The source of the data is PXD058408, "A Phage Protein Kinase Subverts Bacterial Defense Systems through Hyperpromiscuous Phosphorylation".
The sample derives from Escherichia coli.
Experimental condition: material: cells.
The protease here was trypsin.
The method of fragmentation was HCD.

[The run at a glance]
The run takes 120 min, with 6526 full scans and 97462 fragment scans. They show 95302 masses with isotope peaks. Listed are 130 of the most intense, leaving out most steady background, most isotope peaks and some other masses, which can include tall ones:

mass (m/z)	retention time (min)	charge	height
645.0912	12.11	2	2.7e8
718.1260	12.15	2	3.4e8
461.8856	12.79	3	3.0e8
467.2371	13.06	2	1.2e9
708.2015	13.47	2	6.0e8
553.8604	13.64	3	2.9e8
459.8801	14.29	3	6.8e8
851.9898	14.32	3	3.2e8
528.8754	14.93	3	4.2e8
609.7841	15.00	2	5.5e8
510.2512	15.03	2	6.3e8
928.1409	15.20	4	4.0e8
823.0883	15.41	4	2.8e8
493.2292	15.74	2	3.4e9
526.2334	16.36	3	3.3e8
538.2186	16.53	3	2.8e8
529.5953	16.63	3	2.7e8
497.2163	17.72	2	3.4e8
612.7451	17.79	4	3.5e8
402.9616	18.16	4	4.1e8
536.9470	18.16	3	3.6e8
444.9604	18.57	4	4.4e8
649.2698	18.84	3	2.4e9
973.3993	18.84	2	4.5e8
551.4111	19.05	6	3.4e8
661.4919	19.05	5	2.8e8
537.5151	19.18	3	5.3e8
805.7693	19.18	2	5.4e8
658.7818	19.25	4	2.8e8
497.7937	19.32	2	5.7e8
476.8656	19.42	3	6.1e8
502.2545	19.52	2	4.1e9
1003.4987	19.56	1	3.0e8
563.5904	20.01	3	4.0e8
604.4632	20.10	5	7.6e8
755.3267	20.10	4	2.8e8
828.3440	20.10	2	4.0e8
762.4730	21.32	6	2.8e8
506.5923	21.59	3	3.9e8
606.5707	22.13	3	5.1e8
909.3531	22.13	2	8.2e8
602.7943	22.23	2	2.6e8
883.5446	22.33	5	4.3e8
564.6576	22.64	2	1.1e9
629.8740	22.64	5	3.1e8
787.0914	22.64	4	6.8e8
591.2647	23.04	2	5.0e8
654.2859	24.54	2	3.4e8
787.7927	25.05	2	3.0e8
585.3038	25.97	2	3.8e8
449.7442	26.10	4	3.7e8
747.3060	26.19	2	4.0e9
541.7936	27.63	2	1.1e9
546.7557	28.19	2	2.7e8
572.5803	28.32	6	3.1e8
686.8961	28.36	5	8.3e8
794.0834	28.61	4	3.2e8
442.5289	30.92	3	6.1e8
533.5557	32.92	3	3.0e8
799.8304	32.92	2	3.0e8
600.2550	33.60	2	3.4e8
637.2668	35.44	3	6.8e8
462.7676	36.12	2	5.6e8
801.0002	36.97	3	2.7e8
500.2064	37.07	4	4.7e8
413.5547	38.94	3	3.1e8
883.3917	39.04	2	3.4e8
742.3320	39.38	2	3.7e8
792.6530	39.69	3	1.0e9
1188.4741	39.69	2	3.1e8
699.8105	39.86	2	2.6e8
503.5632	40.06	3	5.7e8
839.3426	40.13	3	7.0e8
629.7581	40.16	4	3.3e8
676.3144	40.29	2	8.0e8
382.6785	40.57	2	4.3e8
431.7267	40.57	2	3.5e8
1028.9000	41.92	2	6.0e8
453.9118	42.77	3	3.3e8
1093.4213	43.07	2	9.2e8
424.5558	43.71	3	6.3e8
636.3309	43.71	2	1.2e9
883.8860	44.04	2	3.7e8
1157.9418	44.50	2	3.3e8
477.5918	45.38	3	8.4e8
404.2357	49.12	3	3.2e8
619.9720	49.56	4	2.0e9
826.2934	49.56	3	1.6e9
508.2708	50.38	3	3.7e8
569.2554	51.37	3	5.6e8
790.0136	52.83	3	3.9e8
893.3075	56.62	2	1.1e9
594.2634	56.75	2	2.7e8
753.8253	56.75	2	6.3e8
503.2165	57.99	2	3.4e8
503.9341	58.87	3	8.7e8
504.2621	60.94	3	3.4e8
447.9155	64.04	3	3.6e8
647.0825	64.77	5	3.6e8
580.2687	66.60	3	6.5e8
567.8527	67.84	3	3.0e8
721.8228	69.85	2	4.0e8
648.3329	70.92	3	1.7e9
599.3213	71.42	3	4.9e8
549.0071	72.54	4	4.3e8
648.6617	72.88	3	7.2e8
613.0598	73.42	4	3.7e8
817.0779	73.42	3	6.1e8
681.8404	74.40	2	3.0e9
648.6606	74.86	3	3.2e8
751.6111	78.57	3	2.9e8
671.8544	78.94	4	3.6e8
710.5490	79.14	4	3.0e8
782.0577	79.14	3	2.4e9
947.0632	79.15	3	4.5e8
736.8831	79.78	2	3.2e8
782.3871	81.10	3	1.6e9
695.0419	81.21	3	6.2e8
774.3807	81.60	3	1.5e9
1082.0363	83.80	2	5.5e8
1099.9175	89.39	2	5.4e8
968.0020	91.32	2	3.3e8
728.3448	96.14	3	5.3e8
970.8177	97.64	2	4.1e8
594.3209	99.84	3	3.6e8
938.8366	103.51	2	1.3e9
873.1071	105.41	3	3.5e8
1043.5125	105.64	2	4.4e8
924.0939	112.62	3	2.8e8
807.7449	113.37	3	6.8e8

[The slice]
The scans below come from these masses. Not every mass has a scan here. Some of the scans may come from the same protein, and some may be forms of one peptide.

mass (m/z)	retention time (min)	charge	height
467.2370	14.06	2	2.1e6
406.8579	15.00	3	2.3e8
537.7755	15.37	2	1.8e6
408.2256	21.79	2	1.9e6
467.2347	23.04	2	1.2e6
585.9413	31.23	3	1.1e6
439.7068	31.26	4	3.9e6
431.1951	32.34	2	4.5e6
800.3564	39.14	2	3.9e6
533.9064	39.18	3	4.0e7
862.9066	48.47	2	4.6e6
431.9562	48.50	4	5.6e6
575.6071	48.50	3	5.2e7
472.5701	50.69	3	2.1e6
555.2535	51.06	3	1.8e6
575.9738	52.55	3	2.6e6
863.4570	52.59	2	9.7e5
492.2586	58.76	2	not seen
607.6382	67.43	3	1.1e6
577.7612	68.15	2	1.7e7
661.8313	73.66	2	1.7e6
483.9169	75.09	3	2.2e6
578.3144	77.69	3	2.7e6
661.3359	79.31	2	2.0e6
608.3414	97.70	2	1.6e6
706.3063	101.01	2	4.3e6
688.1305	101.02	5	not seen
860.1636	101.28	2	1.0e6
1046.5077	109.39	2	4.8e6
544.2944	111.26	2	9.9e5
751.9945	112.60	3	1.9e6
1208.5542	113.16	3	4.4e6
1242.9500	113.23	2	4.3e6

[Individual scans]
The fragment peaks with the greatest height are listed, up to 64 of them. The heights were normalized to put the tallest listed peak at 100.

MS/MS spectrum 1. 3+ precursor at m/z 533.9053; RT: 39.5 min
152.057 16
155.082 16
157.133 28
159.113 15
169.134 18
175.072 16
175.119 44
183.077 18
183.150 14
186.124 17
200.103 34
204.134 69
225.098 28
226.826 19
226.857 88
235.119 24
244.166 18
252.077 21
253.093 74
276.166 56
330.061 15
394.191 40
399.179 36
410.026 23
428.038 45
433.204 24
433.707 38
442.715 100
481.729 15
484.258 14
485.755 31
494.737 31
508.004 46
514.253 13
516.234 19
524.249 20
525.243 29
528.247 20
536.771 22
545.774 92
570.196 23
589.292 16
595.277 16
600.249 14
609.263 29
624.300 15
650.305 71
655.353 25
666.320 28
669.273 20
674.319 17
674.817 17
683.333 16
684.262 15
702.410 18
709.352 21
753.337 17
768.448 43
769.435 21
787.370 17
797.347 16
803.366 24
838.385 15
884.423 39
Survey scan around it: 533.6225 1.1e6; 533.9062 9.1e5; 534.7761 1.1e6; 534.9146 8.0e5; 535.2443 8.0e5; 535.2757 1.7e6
Top hit: DHTSDQLHAEFDGK (confidence 0.90)
From: Lysine--tRNA ligase (lysS, P0A8N3)
Ion assignments: y2 (204.134); y5 (595.277); y6 (666.320); y7 (803.366); y12^2 (674.319); b2 (253.093); b6 (684.262); b7 (797.347); b7^2 (399.179); y2-18 (186.124); y9-17^2 (514.253); a2 (225.098); y12^2 isotope (674.817)

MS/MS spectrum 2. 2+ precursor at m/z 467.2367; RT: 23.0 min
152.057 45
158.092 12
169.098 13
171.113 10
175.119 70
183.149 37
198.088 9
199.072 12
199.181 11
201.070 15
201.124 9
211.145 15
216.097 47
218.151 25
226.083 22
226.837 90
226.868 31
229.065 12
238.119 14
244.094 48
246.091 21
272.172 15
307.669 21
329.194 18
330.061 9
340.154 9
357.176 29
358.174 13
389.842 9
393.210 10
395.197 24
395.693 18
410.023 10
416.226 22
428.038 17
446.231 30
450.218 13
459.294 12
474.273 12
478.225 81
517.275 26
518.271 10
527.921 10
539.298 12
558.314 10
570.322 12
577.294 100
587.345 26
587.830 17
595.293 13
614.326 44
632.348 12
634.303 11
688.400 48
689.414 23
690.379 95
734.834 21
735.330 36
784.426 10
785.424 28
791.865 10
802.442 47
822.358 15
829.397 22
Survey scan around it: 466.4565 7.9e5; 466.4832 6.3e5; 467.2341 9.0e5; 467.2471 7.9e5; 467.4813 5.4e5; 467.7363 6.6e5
Top hit: NELVTSDR (confidence 0.98)
Ion assignments: y1 (175.119); y4 (478.225); y5 (577.294); y6 (690.379); b2 (244.094); b3 (357.176); y1-17 (158.092); b2-18 (226.083); b3-17 (340.154); a2 (216.097)

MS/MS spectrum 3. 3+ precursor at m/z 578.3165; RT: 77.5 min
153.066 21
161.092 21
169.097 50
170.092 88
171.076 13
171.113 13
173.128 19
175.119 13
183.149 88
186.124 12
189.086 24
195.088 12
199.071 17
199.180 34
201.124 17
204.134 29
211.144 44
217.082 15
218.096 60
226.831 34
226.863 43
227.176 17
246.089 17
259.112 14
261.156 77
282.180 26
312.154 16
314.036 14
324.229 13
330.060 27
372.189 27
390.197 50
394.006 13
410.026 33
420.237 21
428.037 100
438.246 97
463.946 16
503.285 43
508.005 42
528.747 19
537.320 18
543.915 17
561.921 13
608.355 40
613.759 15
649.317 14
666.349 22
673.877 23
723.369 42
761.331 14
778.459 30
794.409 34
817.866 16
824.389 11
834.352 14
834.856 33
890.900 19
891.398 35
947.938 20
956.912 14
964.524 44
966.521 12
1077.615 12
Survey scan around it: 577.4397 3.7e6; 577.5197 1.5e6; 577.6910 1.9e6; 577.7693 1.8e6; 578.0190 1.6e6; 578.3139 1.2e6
Top hit: ESLGPTALGEGLAVPHGK (confidence 0.99)
From: PTS system 2-O-alpha-mannosyl-D-glycerate-specific EIIABC component (mngA, P54745)
Ion assignments: y2 (204.134); y4 (438.246); y5 (537.320); y6 (608.355); y8 (778.459); y10 (964.524); y11 (1077.615); y14^2 (673.877); b2 (217.082); y2-18 (186.124); y4-18 (420.237); b2-18 (199.071); b3-18 (312.154); a2 (189.086)

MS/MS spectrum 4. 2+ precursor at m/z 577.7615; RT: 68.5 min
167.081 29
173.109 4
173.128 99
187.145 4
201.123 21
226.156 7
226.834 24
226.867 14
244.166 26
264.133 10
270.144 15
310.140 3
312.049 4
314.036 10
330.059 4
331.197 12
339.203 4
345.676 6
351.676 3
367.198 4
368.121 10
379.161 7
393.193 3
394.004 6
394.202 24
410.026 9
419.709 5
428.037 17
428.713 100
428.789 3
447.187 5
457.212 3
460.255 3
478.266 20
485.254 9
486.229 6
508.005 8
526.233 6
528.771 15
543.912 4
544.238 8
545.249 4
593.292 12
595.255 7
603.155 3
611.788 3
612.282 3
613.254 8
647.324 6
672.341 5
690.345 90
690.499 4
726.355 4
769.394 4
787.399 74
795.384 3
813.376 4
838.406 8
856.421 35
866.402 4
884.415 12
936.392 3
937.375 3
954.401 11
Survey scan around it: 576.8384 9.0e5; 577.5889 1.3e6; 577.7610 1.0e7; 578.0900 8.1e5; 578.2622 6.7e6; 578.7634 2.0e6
Top hit: SLS[Phospho]PC[Carbamidomethyl]RAQR (confidence 0.70); something else (confidence 0.30)
Ion assignments: y5 (690.345); y5^2 (345.676); y6 (787.399); y6^2 (394.202); y7 (954.401); b2 (201.123); b3 (368.121); y7-98 (856.421); y7-18 (936.392); y7-17 (937.375); y7-98^2 (428.713); y8-98^2 (485.254); b3-98 (270.144); b4-98 (367.198); a2 (173.128); p-98^2 (528.771)

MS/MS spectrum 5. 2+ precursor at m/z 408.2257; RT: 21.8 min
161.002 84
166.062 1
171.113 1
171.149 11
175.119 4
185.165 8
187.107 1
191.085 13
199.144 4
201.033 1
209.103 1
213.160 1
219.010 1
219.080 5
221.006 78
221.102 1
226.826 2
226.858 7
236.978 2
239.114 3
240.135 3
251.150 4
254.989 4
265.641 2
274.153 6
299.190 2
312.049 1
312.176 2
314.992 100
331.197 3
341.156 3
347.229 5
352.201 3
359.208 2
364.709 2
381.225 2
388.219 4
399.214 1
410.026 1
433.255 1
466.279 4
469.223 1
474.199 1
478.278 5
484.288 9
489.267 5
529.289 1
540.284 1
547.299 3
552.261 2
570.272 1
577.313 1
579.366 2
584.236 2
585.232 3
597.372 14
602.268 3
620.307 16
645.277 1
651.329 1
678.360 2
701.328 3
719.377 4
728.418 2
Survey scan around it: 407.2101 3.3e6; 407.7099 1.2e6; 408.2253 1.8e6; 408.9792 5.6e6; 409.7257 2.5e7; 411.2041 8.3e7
Top hit: SMIHTVK (confidence 0.90)
From: Putative 2-dehydro-3-deoxy-D-gluconate aldolase YagE (yagE, P75682)
Ion assignments: y3 (347.229); y4 (484.288); y5 (597.372); y5^2 (299.190); y6 (728.418); y6^2 (364.709); b2 (219.080); b4 (469.223); b5 (570.272); y4-18 (466.279); y5-18 (579.366); b5-18 (552.261); b6-18 (651.329); a2 (191.085)

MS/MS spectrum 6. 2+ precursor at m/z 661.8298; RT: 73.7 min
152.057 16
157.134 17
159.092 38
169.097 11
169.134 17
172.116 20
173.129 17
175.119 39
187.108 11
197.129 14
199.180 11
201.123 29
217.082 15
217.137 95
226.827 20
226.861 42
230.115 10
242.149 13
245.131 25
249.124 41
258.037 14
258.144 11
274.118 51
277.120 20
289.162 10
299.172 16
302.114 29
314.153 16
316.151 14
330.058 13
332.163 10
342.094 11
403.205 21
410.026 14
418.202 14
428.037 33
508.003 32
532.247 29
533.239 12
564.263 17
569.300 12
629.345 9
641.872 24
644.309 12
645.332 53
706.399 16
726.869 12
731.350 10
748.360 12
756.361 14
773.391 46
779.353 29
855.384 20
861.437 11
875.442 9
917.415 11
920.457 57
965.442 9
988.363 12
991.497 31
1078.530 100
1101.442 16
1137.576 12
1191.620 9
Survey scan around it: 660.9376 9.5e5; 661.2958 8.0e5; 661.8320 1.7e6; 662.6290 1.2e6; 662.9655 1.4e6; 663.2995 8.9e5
Top hit: MLSAFQLENNR (confidence 0.99)
From: Magnesium transport protein CorA (corA, P0ABI6)
Ion assignments: y1 (175.119); y2 (289.162); y4 (532.247); y5 (645.332); y6 (773.391); y8 (991.497); y9 (1078.530); y10 (1191.620); b2 (245.131); b3 (332.163); b4 (403.205); b8 (920.457); y6-17 (756.361); b3-18 (314.153); a2 (217.137)

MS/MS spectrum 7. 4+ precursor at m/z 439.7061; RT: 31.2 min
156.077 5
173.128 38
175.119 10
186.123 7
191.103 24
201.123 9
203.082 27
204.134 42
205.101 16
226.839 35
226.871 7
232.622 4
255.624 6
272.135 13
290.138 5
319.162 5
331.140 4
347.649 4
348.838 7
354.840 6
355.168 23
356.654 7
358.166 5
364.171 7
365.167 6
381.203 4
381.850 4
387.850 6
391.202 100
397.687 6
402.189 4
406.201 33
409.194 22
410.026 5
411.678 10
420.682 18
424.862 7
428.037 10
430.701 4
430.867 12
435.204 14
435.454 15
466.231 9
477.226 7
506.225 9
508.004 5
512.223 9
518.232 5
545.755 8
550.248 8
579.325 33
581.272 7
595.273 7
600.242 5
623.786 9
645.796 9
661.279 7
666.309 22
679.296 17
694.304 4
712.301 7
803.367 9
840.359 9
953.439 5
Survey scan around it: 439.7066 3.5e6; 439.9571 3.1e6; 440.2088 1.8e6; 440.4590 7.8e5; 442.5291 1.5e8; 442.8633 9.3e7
Compared with scan 1, this peptide measures about 156.10 Da heavier. The peaks in common include that scan's y2, y5, y6 and y7. Shifted by that mass, divided by the ion's charge: scan 1's b2 to 409.194 (b3 here), b6 to 840.359 (b7 here), b7 to 953.439 (b8 here), b7^2 to 477.226 (b8^2 here).
Top hit: RDHTSDQLHAEFDGK (confidence 0.99)
From: Lysine--tRNA ligase (lysS, P0A8N3)
Ion assignments: y2 (204.134); y3 (319.162); y4 (466.231); y5 (595.273); y6 (666.309); y7 (803.367); y7^2 (402.189); y9^3 (348.838); y11^2 (623.786); b2 (272.135); b3 (409.194); b3^2 (205.101); b4^2 (255.624); b6 (712.301); b6^2 (356.654); b7 (840.359); b7^2 (420.682); b8 (953.439); b8^2 (477.226); b9^2 (545.755); b9^3 (364.171); b10^2 (581.272); b10^3 (387.850); b11^2 (645.796); b11^3 (430.867); b13^3 (518.232); y2-18 (186.123); b5-18^2 (290.138); b6-18^2 (347.649); b7-18^2 (411.678); a3 (381.203); p-18^4 (435.204); p-17^4 (435.454)

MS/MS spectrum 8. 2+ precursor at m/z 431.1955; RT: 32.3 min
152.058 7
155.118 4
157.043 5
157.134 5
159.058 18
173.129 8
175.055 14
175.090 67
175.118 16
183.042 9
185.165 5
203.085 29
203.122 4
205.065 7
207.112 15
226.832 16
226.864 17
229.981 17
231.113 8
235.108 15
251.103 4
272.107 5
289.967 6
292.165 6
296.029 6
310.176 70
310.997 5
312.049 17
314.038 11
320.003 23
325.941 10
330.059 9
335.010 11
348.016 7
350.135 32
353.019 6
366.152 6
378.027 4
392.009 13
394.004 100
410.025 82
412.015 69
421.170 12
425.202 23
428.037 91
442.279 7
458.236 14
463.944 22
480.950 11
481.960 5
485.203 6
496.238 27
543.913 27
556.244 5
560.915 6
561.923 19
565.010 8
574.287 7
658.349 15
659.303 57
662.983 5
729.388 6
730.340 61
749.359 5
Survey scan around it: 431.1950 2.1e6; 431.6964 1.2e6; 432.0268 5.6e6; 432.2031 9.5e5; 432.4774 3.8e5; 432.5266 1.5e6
Top hit: MAYADYK (confidence 0.98)
From: Lysine--tRNA ligase (lysS, P0A8N3)
Ion assignments: y2 (310.176); y3 (425.202); y4 (496.238); y5 (659.303); y6 (730.340); b2 (203.085); b3 (366.152); y2-18 (292.165); a2 (175.090); internal YAD (350.135); internal AYAD (421.170)

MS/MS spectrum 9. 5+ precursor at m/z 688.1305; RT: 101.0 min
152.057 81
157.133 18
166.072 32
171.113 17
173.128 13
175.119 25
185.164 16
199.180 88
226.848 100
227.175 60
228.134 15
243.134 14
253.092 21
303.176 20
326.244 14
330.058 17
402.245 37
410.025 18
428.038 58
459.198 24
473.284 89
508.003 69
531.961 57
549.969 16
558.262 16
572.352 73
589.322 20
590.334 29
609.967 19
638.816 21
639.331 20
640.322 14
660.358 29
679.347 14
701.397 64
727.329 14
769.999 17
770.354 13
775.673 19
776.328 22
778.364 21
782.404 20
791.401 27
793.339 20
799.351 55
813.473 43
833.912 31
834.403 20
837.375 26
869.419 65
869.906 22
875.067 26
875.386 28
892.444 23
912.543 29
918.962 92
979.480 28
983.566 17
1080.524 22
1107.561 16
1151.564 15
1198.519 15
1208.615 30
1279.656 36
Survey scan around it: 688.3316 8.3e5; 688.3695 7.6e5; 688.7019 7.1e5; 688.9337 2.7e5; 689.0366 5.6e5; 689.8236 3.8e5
Top hit: DHTSDQLHAEFDGKENEELEALNIEVAVAGR (confidence 0.90)
From: Lysine--tRNA ligase (lysS, P0A8N3)
Ion assignments: y1 (175.119); y3 (303.176); y4 (402.245); y5 (473.284); y6 (572.352); y7 (701.397); b2 (253.092); b20^3 (775.673); b21^2 (1198.519); b21^3 (799.351); b23^3 (875.067); b8-17^2 (459.198); internal VAG (228.134)

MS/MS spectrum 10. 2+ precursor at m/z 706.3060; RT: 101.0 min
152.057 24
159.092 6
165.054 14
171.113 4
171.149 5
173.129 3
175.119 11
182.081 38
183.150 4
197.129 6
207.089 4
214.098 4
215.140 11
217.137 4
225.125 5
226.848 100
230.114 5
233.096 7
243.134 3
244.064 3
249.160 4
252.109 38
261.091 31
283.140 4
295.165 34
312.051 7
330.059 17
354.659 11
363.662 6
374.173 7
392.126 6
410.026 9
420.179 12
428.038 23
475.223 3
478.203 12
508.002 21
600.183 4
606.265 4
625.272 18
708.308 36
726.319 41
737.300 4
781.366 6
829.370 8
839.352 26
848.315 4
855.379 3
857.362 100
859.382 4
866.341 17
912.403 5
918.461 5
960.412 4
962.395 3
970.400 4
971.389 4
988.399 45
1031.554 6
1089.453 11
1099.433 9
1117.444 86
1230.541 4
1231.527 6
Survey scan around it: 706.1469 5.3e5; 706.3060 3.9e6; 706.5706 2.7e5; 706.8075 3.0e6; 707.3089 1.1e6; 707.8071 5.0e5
Top hit: HNPEFTMMELY (confidence 0.99)
From: Lysine--tRNA ligase (lysS, P0A8N3) (or a close relative)
Ion assignments: y1 (182.081); y2 (295.165); b2 (252.109); b4 (478.203); b5 (625.272); b6 (726.319); b6^2 (363.662); b7 (857.362); b8 (988.399); b9 (1117.444); b6-18 (708.308); b6-18^2 (354.659); b7-18 (839.352); b7-18^2 (420.179); b9-18 (1099.433); a7 (829.370); a9 (1089.453); internal EL-28 (215.140); internal EL-18 (225.125); internal TM (233.096); internal EL (243.134); internal ME (261.091); internal PEF (374.173); internal PEFTMM (737.300)

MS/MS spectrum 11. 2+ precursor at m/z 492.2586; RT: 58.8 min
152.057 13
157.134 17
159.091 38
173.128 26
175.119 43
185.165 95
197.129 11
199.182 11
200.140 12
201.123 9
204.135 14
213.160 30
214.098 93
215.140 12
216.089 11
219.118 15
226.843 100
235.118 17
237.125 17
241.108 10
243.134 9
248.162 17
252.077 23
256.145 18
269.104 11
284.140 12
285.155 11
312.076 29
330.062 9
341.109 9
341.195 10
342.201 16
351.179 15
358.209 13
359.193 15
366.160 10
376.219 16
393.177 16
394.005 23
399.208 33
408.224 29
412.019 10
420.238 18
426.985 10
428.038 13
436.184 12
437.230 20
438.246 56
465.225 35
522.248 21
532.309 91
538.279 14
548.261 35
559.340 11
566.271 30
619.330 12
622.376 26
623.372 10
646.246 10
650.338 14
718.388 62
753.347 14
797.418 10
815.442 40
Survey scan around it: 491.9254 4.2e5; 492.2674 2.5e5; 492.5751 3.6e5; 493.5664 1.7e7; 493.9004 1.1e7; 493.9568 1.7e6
Top hit: LLDAMHQR (confidence 0.75); something else (confidence 0.25)
From: 4-alpha-glucanotransferase (malQ, P15977), if the peptide is right
Ion assignments: y1 (175.119); b3 (342.201); a2 (199.182)

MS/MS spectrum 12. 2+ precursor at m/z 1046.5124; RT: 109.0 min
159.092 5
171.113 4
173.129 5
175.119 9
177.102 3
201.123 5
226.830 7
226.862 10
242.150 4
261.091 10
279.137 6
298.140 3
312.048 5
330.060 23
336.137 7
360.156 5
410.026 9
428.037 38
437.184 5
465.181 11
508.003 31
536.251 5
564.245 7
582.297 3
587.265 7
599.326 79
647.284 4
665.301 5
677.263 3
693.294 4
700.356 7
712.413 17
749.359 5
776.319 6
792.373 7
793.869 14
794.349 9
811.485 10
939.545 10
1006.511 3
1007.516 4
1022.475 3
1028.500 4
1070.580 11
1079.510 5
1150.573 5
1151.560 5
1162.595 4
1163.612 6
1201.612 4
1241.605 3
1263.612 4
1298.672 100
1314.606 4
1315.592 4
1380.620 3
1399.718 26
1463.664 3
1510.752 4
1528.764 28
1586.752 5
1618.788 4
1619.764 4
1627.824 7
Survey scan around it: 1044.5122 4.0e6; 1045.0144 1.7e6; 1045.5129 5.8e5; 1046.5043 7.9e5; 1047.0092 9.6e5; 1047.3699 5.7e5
Top hit: GFMEVETPMMQVIPGGAAAR (confidence 0.99)
From: Lysine--tRNA ligase (lysS, P0A8N3)
Ion assignments: y1 (175.119); y7 (599.326); y8 (712.413); y9 (811.485); y10 (939.545); y11 (1070.580); y12 (1201.612); y13 (1298.672); y14 (1399.718); y14^2 (700.356); y15 (1528.764); y16 (1627.824); b3 (336.137); b4 (465.181); b5 (564.245); b6 (693.294); b7 (794.349); b12 (1380.620); y7-17 (582.297); y15-18 (1510.752); b7-18 (776.319); a2 (177.102); a4 (437.184); a5 (536.251); a6 (665.301); internal ME (261.091); internal PMMQV (587.265)

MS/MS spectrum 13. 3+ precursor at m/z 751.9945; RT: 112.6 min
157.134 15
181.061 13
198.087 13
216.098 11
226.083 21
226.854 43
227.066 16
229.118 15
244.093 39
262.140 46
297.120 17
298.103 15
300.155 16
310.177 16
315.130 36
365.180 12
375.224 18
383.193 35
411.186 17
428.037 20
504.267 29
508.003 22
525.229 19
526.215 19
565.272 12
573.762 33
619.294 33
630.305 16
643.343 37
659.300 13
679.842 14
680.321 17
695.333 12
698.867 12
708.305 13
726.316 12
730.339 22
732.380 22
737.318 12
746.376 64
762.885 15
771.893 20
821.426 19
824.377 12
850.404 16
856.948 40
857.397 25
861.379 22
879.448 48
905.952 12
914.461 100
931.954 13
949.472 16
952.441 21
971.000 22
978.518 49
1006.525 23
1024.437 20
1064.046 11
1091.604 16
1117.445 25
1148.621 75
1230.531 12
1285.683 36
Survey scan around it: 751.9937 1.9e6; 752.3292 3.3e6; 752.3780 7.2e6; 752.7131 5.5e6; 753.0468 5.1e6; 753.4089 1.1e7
Compared with scan 10, this peptide measures about 842.36 Da heavier. Shared peaks include scan 10's b6 and b9. Shifted by that mass: that scan's y1 to 1024.437 (y8 here).
Top hit: HNPEFTMMELYMAYADYK (confidence 0.90)
From: Lysine--tRNA ligase (lysS, P0A8N3)
Ion assignments: y2 (310.177); y5 (659.300); y6 (730.339); y7 (861.379); y8 (1024.437); b6 (726.316); b9 (1117.445); b10 (1230.531); b6-18 (708.305)
Likely interfering peptide: QDAIDAVEQHGIVFIDEIDK, charge 3, m/z 752.38; its peaks: b2 (244.093); y2 (262.140); b3 (315.130); y3 (375.224); y4 (504.267); y5 (619.294); y6 (732.380); y7 (879.448); y8 (978.518); y10 (1148.621); y11 (1285.683)

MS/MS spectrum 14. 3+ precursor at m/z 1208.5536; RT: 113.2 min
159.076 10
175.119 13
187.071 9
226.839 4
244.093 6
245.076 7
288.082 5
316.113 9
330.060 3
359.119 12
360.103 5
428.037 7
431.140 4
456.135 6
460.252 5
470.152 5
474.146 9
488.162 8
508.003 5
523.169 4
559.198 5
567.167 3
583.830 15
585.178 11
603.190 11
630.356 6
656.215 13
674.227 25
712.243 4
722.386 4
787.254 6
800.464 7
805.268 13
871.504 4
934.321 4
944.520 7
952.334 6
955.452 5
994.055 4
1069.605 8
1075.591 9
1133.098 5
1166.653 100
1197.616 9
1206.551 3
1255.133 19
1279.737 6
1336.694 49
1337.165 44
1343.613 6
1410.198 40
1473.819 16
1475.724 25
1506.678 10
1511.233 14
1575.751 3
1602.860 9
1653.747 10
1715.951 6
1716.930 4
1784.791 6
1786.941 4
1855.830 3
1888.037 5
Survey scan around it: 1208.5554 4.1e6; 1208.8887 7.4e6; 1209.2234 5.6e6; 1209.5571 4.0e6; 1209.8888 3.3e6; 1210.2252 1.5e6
Top hit: DAGDDEAMFYDEDYVTALEHGLPPTAGLGIGIDR (confidence 0.99)
From: Lysine--tRNA ligase (lysS, P0A8N3)
Ion assignments: y1 (175.119); y4 (460.252); y6 (630.356); y8 (800.464); y9 (871.504); y11 (1069.605); y12 (1166.653); y12^2 (583.830); y13 (1279.737); y15 (1473.819); y16 (1602.860); y17 (1715.951); y19 (1888.037); y19^2 (944.520); y20^2 (994.055); y21^2 (1075.591); y22^2 (1133.098); y23^2 (1197.616); y24^2 (1255.133); y26^2 (1410.198); y27^2 (1475.724); y28^2 (1511.233); y29^2 (1575.751); b2 (187.071); b3 (244.093); b4 (359.119); b5 (474.146); b6 (603.190); b7 (674.227); b8 (805.268); b9 (952.334); b5-18 (456.135); b6-18 (585.178); b7-18 (656.215); b8-18 (787.254); b9-18 (934.321); a2 (159.076); internal DE (245.076); internal GDD (288.082); internal DEA (316.113); internal DDE (360.103); internal DDEA (431.140); internal YDED (523.169)

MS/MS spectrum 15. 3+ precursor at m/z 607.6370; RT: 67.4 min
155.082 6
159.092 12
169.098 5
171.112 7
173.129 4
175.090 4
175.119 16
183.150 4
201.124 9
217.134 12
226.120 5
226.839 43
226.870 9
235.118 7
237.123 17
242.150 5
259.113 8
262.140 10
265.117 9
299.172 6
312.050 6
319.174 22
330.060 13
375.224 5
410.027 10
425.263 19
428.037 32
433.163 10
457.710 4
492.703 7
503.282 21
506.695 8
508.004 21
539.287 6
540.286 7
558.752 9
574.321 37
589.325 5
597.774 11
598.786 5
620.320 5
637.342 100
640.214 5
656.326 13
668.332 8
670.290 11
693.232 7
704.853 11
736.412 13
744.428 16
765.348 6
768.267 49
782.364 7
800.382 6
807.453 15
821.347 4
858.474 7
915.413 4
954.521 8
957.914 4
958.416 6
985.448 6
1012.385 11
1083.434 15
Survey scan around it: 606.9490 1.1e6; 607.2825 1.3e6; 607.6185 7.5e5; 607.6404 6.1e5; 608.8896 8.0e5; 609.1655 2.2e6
Top hit: EADKLENYNGLAGAIDK (confidence 0.90)
Ion assignments: y2 (262.140); y3 (375.224); y5 (503.282); y6 (574.321); y8 (744.428); y9 (858.474); b7 (800.382); b5-18 (539.287); b6-18 (668.332); b7-18 (782.364); b10-18^2 (558.752)

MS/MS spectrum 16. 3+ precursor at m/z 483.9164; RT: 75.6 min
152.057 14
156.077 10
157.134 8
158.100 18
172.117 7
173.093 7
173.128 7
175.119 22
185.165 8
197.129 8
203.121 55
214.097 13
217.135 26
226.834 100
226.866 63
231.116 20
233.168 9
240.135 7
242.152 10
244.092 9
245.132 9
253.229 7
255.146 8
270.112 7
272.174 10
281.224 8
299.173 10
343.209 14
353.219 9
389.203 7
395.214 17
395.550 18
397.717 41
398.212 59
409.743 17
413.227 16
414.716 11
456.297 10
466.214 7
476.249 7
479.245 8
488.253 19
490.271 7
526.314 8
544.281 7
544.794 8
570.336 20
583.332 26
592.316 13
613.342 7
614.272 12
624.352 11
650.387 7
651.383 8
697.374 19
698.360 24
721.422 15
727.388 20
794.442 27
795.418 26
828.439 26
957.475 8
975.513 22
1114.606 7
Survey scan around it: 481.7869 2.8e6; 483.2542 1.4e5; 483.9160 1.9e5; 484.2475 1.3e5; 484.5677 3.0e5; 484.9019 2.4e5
Top hit: MVMLFTNSHTIR (confidence 0.99)
From: Lysine--tRNA ligase (lysS, P0A8N3)
Ion assignments: y1 (175.119); y4 (526.314); y5 (613.342); y6 (727.388); y7 (828.439); y7^2 (414.716); y8 (975.513); y8^2 (488.253); y9^2 (544.794); b2 (231.116); y4-17^2 (255.146); y8-18 (957.475); y8-18^2 (479.245); a2 (203.121); internal LFTN (476.249)

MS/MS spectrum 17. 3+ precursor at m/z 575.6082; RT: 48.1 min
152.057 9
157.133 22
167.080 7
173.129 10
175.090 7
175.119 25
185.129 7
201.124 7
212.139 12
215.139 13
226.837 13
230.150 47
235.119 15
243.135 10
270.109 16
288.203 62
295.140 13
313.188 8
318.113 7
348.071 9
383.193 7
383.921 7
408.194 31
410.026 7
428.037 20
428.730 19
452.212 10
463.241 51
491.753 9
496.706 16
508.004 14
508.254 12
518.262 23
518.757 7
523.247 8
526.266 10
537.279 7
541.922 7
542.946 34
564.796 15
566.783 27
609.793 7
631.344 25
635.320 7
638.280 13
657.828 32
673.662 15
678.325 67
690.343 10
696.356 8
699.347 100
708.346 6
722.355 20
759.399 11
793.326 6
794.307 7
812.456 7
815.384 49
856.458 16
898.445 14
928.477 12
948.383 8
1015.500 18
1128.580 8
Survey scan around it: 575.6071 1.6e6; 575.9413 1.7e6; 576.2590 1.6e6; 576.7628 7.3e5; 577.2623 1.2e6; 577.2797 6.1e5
Top hit: TKT[Phospho]GELSIHC[Carbamidomethyl]TELR (confidence 0.85); T[Phospho]KTGELSIHC[Carbamidomethyl]TELR (confidence 0.10)
From: Lysine--tRNA ligase (lysS, P0A8N3)
Ion assignments (top candidate): y1 (175.119); y2 (288.203); y5 (678.325); y6 (815.384); y6^2 (408.194); y8 (1015.500); y8^2 (508.254); y9 (1128.580); y9^2 (564.796); y11^2 (657.828); y13^3 (541.922); b2 (230.150); y12-98^2 (699.347); b2-18 (212.139); b3-98 (313.188); b8-98 (812.456); p-98^3 (542.946); internal LS-28 (173.129); internal LS (201.124); internal EL-28 (215.139); internal EL (243.135)

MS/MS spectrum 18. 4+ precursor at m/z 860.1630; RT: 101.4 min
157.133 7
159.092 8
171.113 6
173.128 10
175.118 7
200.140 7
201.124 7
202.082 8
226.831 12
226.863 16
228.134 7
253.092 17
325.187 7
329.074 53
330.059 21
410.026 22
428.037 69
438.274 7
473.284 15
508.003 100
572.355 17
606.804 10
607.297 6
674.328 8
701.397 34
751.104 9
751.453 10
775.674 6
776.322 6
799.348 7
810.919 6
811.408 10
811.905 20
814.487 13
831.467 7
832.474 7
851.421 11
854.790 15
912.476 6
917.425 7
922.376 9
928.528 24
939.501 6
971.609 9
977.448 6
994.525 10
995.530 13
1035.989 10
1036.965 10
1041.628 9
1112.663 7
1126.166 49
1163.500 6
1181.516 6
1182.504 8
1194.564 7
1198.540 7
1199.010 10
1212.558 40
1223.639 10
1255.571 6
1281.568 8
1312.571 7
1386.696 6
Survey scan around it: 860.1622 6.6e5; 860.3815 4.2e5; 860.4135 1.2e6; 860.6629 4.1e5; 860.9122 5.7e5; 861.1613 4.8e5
Compared with scan 9, the neutral mass is about 1.01 Da heavier. Recurring here: that scan's b2, y1, y5, y6 and y7. Moved by the same mass, divided by the ion's charge: that scan's b21^2 to 1199.010.
Top hit: DHTSDQLHAEFDGKEN[Deamidated]EELEALNIEVAVAGR (confidence 0.55); DHTSDQLHAEFDGKENEELEALNIEVAVAGR as its M+1 isotope (confidence 0.15); DHTSDQ[Deamidated]LHAEFDGKENEELEALNIEVAVAGR (confidence 0.05); something else (confidence 0.25)
From: Lysine--tRNA ligase (lysS, P0A8N3), if the peptide is right
Ion assignments (top candidate): y1 (175.118); y5 (473.284); y6 (572.355); y7 (701.397); y8 (814.487); y9 (928.528); y10 (1041.628); y11 (1112.663); b2 (253.092); b11 (1281.568); b20^2 (1163.500); b21^2 (1199.010); b22^2 (1255.571); b23^2 (1312.571)

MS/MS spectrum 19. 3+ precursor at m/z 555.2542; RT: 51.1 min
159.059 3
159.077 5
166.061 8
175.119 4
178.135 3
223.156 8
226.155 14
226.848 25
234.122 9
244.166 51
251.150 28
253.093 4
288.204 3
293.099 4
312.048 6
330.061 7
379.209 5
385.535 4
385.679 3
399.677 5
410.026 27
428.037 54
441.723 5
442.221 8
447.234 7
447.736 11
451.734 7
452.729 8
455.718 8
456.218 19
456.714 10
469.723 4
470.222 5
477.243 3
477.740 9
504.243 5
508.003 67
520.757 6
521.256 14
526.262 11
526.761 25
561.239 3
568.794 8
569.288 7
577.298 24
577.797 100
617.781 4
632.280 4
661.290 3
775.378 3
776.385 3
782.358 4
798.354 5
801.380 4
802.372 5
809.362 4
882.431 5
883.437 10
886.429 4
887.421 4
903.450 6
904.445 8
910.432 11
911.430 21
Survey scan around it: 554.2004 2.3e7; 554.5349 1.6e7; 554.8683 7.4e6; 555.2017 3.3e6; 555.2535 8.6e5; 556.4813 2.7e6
Top hit: no confident match

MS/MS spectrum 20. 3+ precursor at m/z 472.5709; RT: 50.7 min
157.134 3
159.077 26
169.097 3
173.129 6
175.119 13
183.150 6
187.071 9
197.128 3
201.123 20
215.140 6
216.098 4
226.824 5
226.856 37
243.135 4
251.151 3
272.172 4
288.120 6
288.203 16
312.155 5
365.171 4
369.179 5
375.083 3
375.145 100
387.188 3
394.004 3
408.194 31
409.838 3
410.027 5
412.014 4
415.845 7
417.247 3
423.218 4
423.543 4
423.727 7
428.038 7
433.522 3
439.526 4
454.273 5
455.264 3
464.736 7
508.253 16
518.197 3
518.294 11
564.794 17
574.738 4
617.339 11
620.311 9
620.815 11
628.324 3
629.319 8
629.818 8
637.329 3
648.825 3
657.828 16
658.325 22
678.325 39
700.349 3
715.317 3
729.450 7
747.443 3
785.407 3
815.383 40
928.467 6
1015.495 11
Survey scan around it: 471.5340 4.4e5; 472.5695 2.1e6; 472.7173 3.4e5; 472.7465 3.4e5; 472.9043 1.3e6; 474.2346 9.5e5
Against scan 17, this peptide measures about 309.11 Da lighter. The peaks in common include that scan's y2, y5, y6, y6^2, y8, y8^2, y9^2 and y11^2.
Top hit: TGELSIHC[Carbamidomethyl]TELR (confidence 0.99)
From: Lysine--tRNA ligase (lysS, P0A8N3) (or a close relative)
Ion assignments: y1 (175.119); y2 (288.203); y3 (417.247); y4 (518.294); y5 (678.325); y6 (815.383); y6^2 (408.194); y7 (928.467); y7^2 (464.736); y8 (1015.495); y8^2 (508.253); y9^2 (564.794); y10^2 (629.319); y11^2 (657.828); b2 (159.077); b3 (288.120); y10-18^2 (620.311); y11-18^2 (648.825); internal LS-28 (173.129); internal GE (187.071); internal LS (201.123); internal EL-28 (215.140); internal EL (243.135); internal IH (251.151); internal GELS (387.188); y10-18^2 isotope (620.815); y10^2 isotope (629.818); y11^2 isotope (658.325)

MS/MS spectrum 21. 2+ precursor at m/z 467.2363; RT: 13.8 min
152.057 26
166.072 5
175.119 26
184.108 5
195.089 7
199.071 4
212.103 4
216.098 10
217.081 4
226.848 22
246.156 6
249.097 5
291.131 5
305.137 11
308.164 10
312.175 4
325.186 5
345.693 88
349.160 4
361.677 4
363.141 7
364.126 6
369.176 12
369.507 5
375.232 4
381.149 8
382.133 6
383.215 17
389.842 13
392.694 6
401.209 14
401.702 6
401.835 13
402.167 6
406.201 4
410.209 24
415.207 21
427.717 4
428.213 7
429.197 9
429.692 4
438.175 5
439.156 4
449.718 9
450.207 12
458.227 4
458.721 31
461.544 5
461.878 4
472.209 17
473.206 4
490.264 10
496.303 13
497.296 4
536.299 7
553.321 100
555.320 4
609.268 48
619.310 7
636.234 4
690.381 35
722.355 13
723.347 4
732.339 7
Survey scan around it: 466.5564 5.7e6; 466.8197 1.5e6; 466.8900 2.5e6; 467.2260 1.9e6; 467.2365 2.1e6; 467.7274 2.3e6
Top hit: NEHGLHAR (confidence 0.90)
From: Multiphosphoryl transfer protein (fruB, P69812)
Ion assignments: y1 (175.119); y2 (246.156); y3 (383.215); y4 (496.303); y5 (553.321); y6 (690.381); y6^2 (345.693); b3 (381.149); b4 (438.175); y5-17 (536.299); y7-18^2 (401.209); y7-17^2 (401.702); b3-18 (363.141); b3-17 (364.126); a2 (216.098); p-18^2 (458.227); p-17^2 (458.721); internal HG (195.089)

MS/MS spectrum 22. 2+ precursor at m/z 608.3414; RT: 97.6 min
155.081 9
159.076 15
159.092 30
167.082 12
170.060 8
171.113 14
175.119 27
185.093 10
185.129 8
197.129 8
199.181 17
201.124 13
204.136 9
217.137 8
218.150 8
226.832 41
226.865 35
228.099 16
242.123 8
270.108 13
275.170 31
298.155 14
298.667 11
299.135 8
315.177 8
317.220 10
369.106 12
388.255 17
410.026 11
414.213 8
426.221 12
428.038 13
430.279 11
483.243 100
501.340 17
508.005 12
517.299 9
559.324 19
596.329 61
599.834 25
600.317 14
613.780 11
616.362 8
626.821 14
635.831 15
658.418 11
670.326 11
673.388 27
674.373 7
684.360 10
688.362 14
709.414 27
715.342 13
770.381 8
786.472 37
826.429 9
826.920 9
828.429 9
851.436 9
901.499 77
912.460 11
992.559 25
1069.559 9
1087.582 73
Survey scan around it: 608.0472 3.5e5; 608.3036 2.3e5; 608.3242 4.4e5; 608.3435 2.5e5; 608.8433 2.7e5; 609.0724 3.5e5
Top hit: KWDLGDILGAK (confidence 0.99)
From: Lysine--tRNA ligase (lysS, P0A8N3)
Ion assignments: y2 (218.150); y3 (275.170); y4 (388.255); y5 (501.340); y6 (616.362); y7 (673.388); y8 (786.472); y9 (901.499); y10 (1087.582); b2 (315.177); b5 (600.317); b6 (715.342); b7 (828.429); b10 (1069.559); y2-17 (201.124); b2-17 (298.155); p-17^2 (599.834); imm(W) (159.092)

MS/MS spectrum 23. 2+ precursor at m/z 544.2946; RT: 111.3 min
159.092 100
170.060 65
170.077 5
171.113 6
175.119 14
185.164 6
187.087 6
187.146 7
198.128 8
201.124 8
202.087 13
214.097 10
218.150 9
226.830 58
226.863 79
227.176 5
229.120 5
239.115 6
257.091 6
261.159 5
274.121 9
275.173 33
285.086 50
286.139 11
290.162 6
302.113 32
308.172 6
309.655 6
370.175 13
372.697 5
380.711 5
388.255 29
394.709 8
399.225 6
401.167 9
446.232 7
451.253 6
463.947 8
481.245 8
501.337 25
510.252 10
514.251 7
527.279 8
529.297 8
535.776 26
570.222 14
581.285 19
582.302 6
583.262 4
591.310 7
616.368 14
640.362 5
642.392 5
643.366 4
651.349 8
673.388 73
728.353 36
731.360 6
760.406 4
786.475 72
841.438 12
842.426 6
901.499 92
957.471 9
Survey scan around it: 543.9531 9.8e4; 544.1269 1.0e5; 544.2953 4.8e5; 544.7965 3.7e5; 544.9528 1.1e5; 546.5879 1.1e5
Against scan 22, the neutral mass is about 128.09 Da lighter. Recurring here: that scan's y2, y3, y4, y5, y6, y7, y8 and y9.
Top hit: WDLGDILGAK (confidence 0.99)
From: Lysine--tRNA ligase (lysS, P0A8N3)
Ion assignments: y2 (218.150); y3 (275.173); y4 (388.255); y5 (501.337); y6 (616.368); y7 (673.388); y8 (786.475); y9 (901.499); y9^2 (451.253); b2 (302.113); y2-17 (201.124); a2 (274.121); p-17^2 (535.776); internal LG (171.113); internal IL (227.176); internal DL (229.120); internal DLG (286.139); internal LGDI (399.225); internal DLGD (401.167); imm(W) (159.092)

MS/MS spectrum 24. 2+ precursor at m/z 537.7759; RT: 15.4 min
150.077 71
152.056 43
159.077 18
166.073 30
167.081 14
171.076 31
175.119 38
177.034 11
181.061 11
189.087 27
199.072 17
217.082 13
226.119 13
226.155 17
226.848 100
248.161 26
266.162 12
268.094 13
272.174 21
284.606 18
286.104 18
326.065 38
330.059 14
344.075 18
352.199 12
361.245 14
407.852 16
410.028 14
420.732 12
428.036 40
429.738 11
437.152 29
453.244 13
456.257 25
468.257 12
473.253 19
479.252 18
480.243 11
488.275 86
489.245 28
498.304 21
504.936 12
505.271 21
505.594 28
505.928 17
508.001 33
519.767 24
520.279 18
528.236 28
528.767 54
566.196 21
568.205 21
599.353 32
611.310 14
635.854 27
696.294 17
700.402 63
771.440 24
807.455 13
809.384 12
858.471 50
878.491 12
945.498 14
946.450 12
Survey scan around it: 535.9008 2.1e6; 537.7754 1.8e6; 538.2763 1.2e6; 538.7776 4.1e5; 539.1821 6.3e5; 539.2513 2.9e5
Top hit: ESSATTHITK (confidence 0.99)
From: Murein DD-endopeptidase MepH (mepH, P76190)
Ion assignments: y2 (248.161); y3 (361.245); y4 (498.304); y5 (599.353); y6 (700.402); y7 (771.440); y8 (858.471); y8^2 (429.738); y9 (945.498); y9^2 (473.253); b2 (217.082); y8-18^2 (420.732); b2-18 (199.072); b3-18 (286.104); b7-18 (696.294); b8-18 (809.384); a2 (189.087); p-18^2 (528.767); internal THI (352.199); internal TTHI (453.244)

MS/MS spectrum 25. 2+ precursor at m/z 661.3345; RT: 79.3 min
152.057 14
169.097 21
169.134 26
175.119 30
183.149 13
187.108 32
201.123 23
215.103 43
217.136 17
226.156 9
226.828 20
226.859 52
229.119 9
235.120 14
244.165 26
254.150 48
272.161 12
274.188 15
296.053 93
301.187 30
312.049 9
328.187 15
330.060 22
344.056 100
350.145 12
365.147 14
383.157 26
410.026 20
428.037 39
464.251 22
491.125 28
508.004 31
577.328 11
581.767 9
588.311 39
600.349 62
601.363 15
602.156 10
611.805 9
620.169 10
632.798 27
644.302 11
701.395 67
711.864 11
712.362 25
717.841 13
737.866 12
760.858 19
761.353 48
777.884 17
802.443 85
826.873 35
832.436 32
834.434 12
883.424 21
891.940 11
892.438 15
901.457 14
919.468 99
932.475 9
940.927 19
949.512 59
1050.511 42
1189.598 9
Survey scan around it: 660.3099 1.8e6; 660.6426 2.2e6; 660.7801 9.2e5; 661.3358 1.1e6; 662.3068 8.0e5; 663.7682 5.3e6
Top hit: ASLMSMTPTLNR (confidence 0.99)
From: 4-alpha-glucanotransferase (malQ, P15977)
Ion assignments: y1 (175.119); y5 (600.349); y6 (701.395); y7 (832.436); y8 (919.468); y9 (1050.511); b3 (272.161); y8-18 (901.457); b3-18 (254.150); a3 (244.165)

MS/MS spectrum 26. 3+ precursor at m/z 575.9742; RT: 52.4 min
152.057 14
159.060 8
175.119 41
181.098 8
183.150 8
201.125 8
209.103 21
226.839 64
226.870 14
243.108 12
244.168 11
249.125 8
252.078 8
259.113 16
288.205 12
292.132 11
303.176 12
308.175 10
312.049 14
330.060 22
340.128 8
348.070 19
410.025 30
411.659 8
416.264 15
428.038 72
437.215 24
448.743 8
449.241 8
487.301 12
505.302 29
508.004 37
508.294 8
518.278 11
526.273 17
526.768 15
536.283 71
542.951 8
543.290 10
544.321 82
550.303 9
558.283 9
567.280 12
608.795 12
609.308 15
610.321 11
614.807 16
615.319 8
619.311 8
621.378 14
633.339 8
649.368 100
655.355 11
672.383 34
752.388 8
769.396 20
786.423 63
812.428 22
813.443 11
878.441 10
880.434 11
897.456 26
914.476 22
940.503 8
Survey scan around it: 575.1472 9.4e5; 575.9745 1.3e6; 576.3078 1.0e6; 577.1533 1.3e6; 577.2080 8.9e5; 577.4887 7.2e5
Top hit: HAVEVLYQNQGALQR (confidence 0.99)
From: 3-deoxy-D-manno-octulosonic acid transferase (waaA, P0AC77)
Ion assignments: y1 (175.119); y2 (303.176); y3 (416.264); y4 (487.301); y5 (544.321); y6 (672.383); y7 (786.423); y8 (914.476); b2 (209.103); b3 (308.175); b4 (437.215); b5 (536.283); b6 (649.368); b7 (812.428); b8 (940.503); y6-17 (655.355); y7-17 (769.396); y8-17 (897.456); b5-18 (518.278); internal QN (243.108); internal YQ (292.132)

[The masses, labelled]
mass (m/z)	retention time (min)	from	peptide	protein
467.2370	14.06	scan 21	NEHGLHAR	fruB
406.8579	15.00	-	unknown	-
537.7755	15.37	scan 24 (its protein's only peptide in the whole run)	ESSATTHITK	mepH (rests on one peptide)
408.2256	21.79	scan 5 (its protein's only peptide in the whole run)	SMIHTVK	yagE (rests on one peptide)
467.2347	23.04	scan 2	NELVTSDR	-
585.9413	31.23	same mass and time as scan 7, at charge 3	RDHTSDQLHAEFDGK	lysS
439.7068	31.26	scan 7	RDHTSDQLHAEFDGK	lysS
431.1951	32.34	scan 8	MAYADYK	lysS
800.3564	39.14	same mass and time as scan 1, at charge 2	DHTSDQLHAEFDGK	lysS
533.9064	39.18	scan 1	DHTSDQLHAEFDGK	lysS
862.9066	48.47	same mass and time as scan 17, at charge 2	TKT[Phospho]GELSIHC[Carbamidomethyl]TELR (site uncertain)	lysS
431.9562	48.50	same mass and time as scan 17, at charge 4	TKT[Phospho]GELSIHC[Carbamidomethyl]TELR (site uncertain)	lysS
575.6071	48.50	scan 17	TKT[Phospho]GELSIHC[Carbamidomethyl]TELR (site uncertain)	lysS
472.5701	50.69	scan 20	TGELSIHC[Carbamidomethyl]TELR	lysS (or a close relative)
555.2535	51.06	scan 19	unknown	-
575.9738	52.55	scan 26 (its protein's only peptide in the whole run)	HAVEVLYQNQGALQR	waaA (rests on one peptide)
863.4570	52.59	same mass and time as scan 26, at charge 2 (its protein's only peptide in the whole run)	HAVEVLYQNQGALQR	waaA (rests on one peptide)
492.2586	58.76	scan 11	LLDAMHQR (uncertain)	malQ, if the peptide is right
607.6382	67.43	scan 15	EADKLENYNGLAGAIDK	-
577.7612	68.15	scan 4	SLS[Phospho]PC[Carbamidomethyl]RAQR (uncertain)	-
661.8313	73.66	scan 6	MLSAFQLENNR	corA
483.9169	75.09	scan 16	MVMLFTNSHTIR	lysS
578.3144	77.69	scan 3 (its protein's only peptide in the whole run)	ESLGPTALGEGLAVPHGK	mngA (rests on one peptide)
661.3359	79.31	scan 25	ASLMSMTPTLNR	malQ
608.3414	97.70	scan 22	KWDLGDILGAK	lysS
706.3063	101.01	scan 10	HNPEFTMMELY	lysS (or a close relative)
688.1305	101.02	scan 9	DHTSDQLHAEFDGKENEELEALNIEVAVAGR	lysS
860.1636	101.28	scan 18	DHTSDQLHAEFDGKEN[Deamidated]EELEALNIEVAVAGR (uncertain)	lysS, if the peptide is right
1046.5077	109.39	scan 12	GFMEVETPMMQVIPGGAAAR	lysS
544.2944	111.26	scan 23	WDLGDILGAK	lysS
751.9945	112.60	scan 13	HNPEFTMMELYMAYADYK	lysS
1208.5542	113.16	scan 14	DAGDDEAMFYDEDYVTALEHGLPPTAGLGIGIDR	lysS
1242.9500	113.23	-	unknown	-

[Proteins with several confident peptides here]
- Scans 1, 7, 8, 9, 10, 12, 13, 14, 16, 17, 20, 22 and 23: 13 peptides of Lysine--tRNA ligase (lysS, P0A8N3). These scans cover residues 42-73, 115-125, 131-144, 202-221, 271-288 and 448-493 of its 505 residues. 2 of the peptides could also come from a close relative. Scan 18 may belong here too.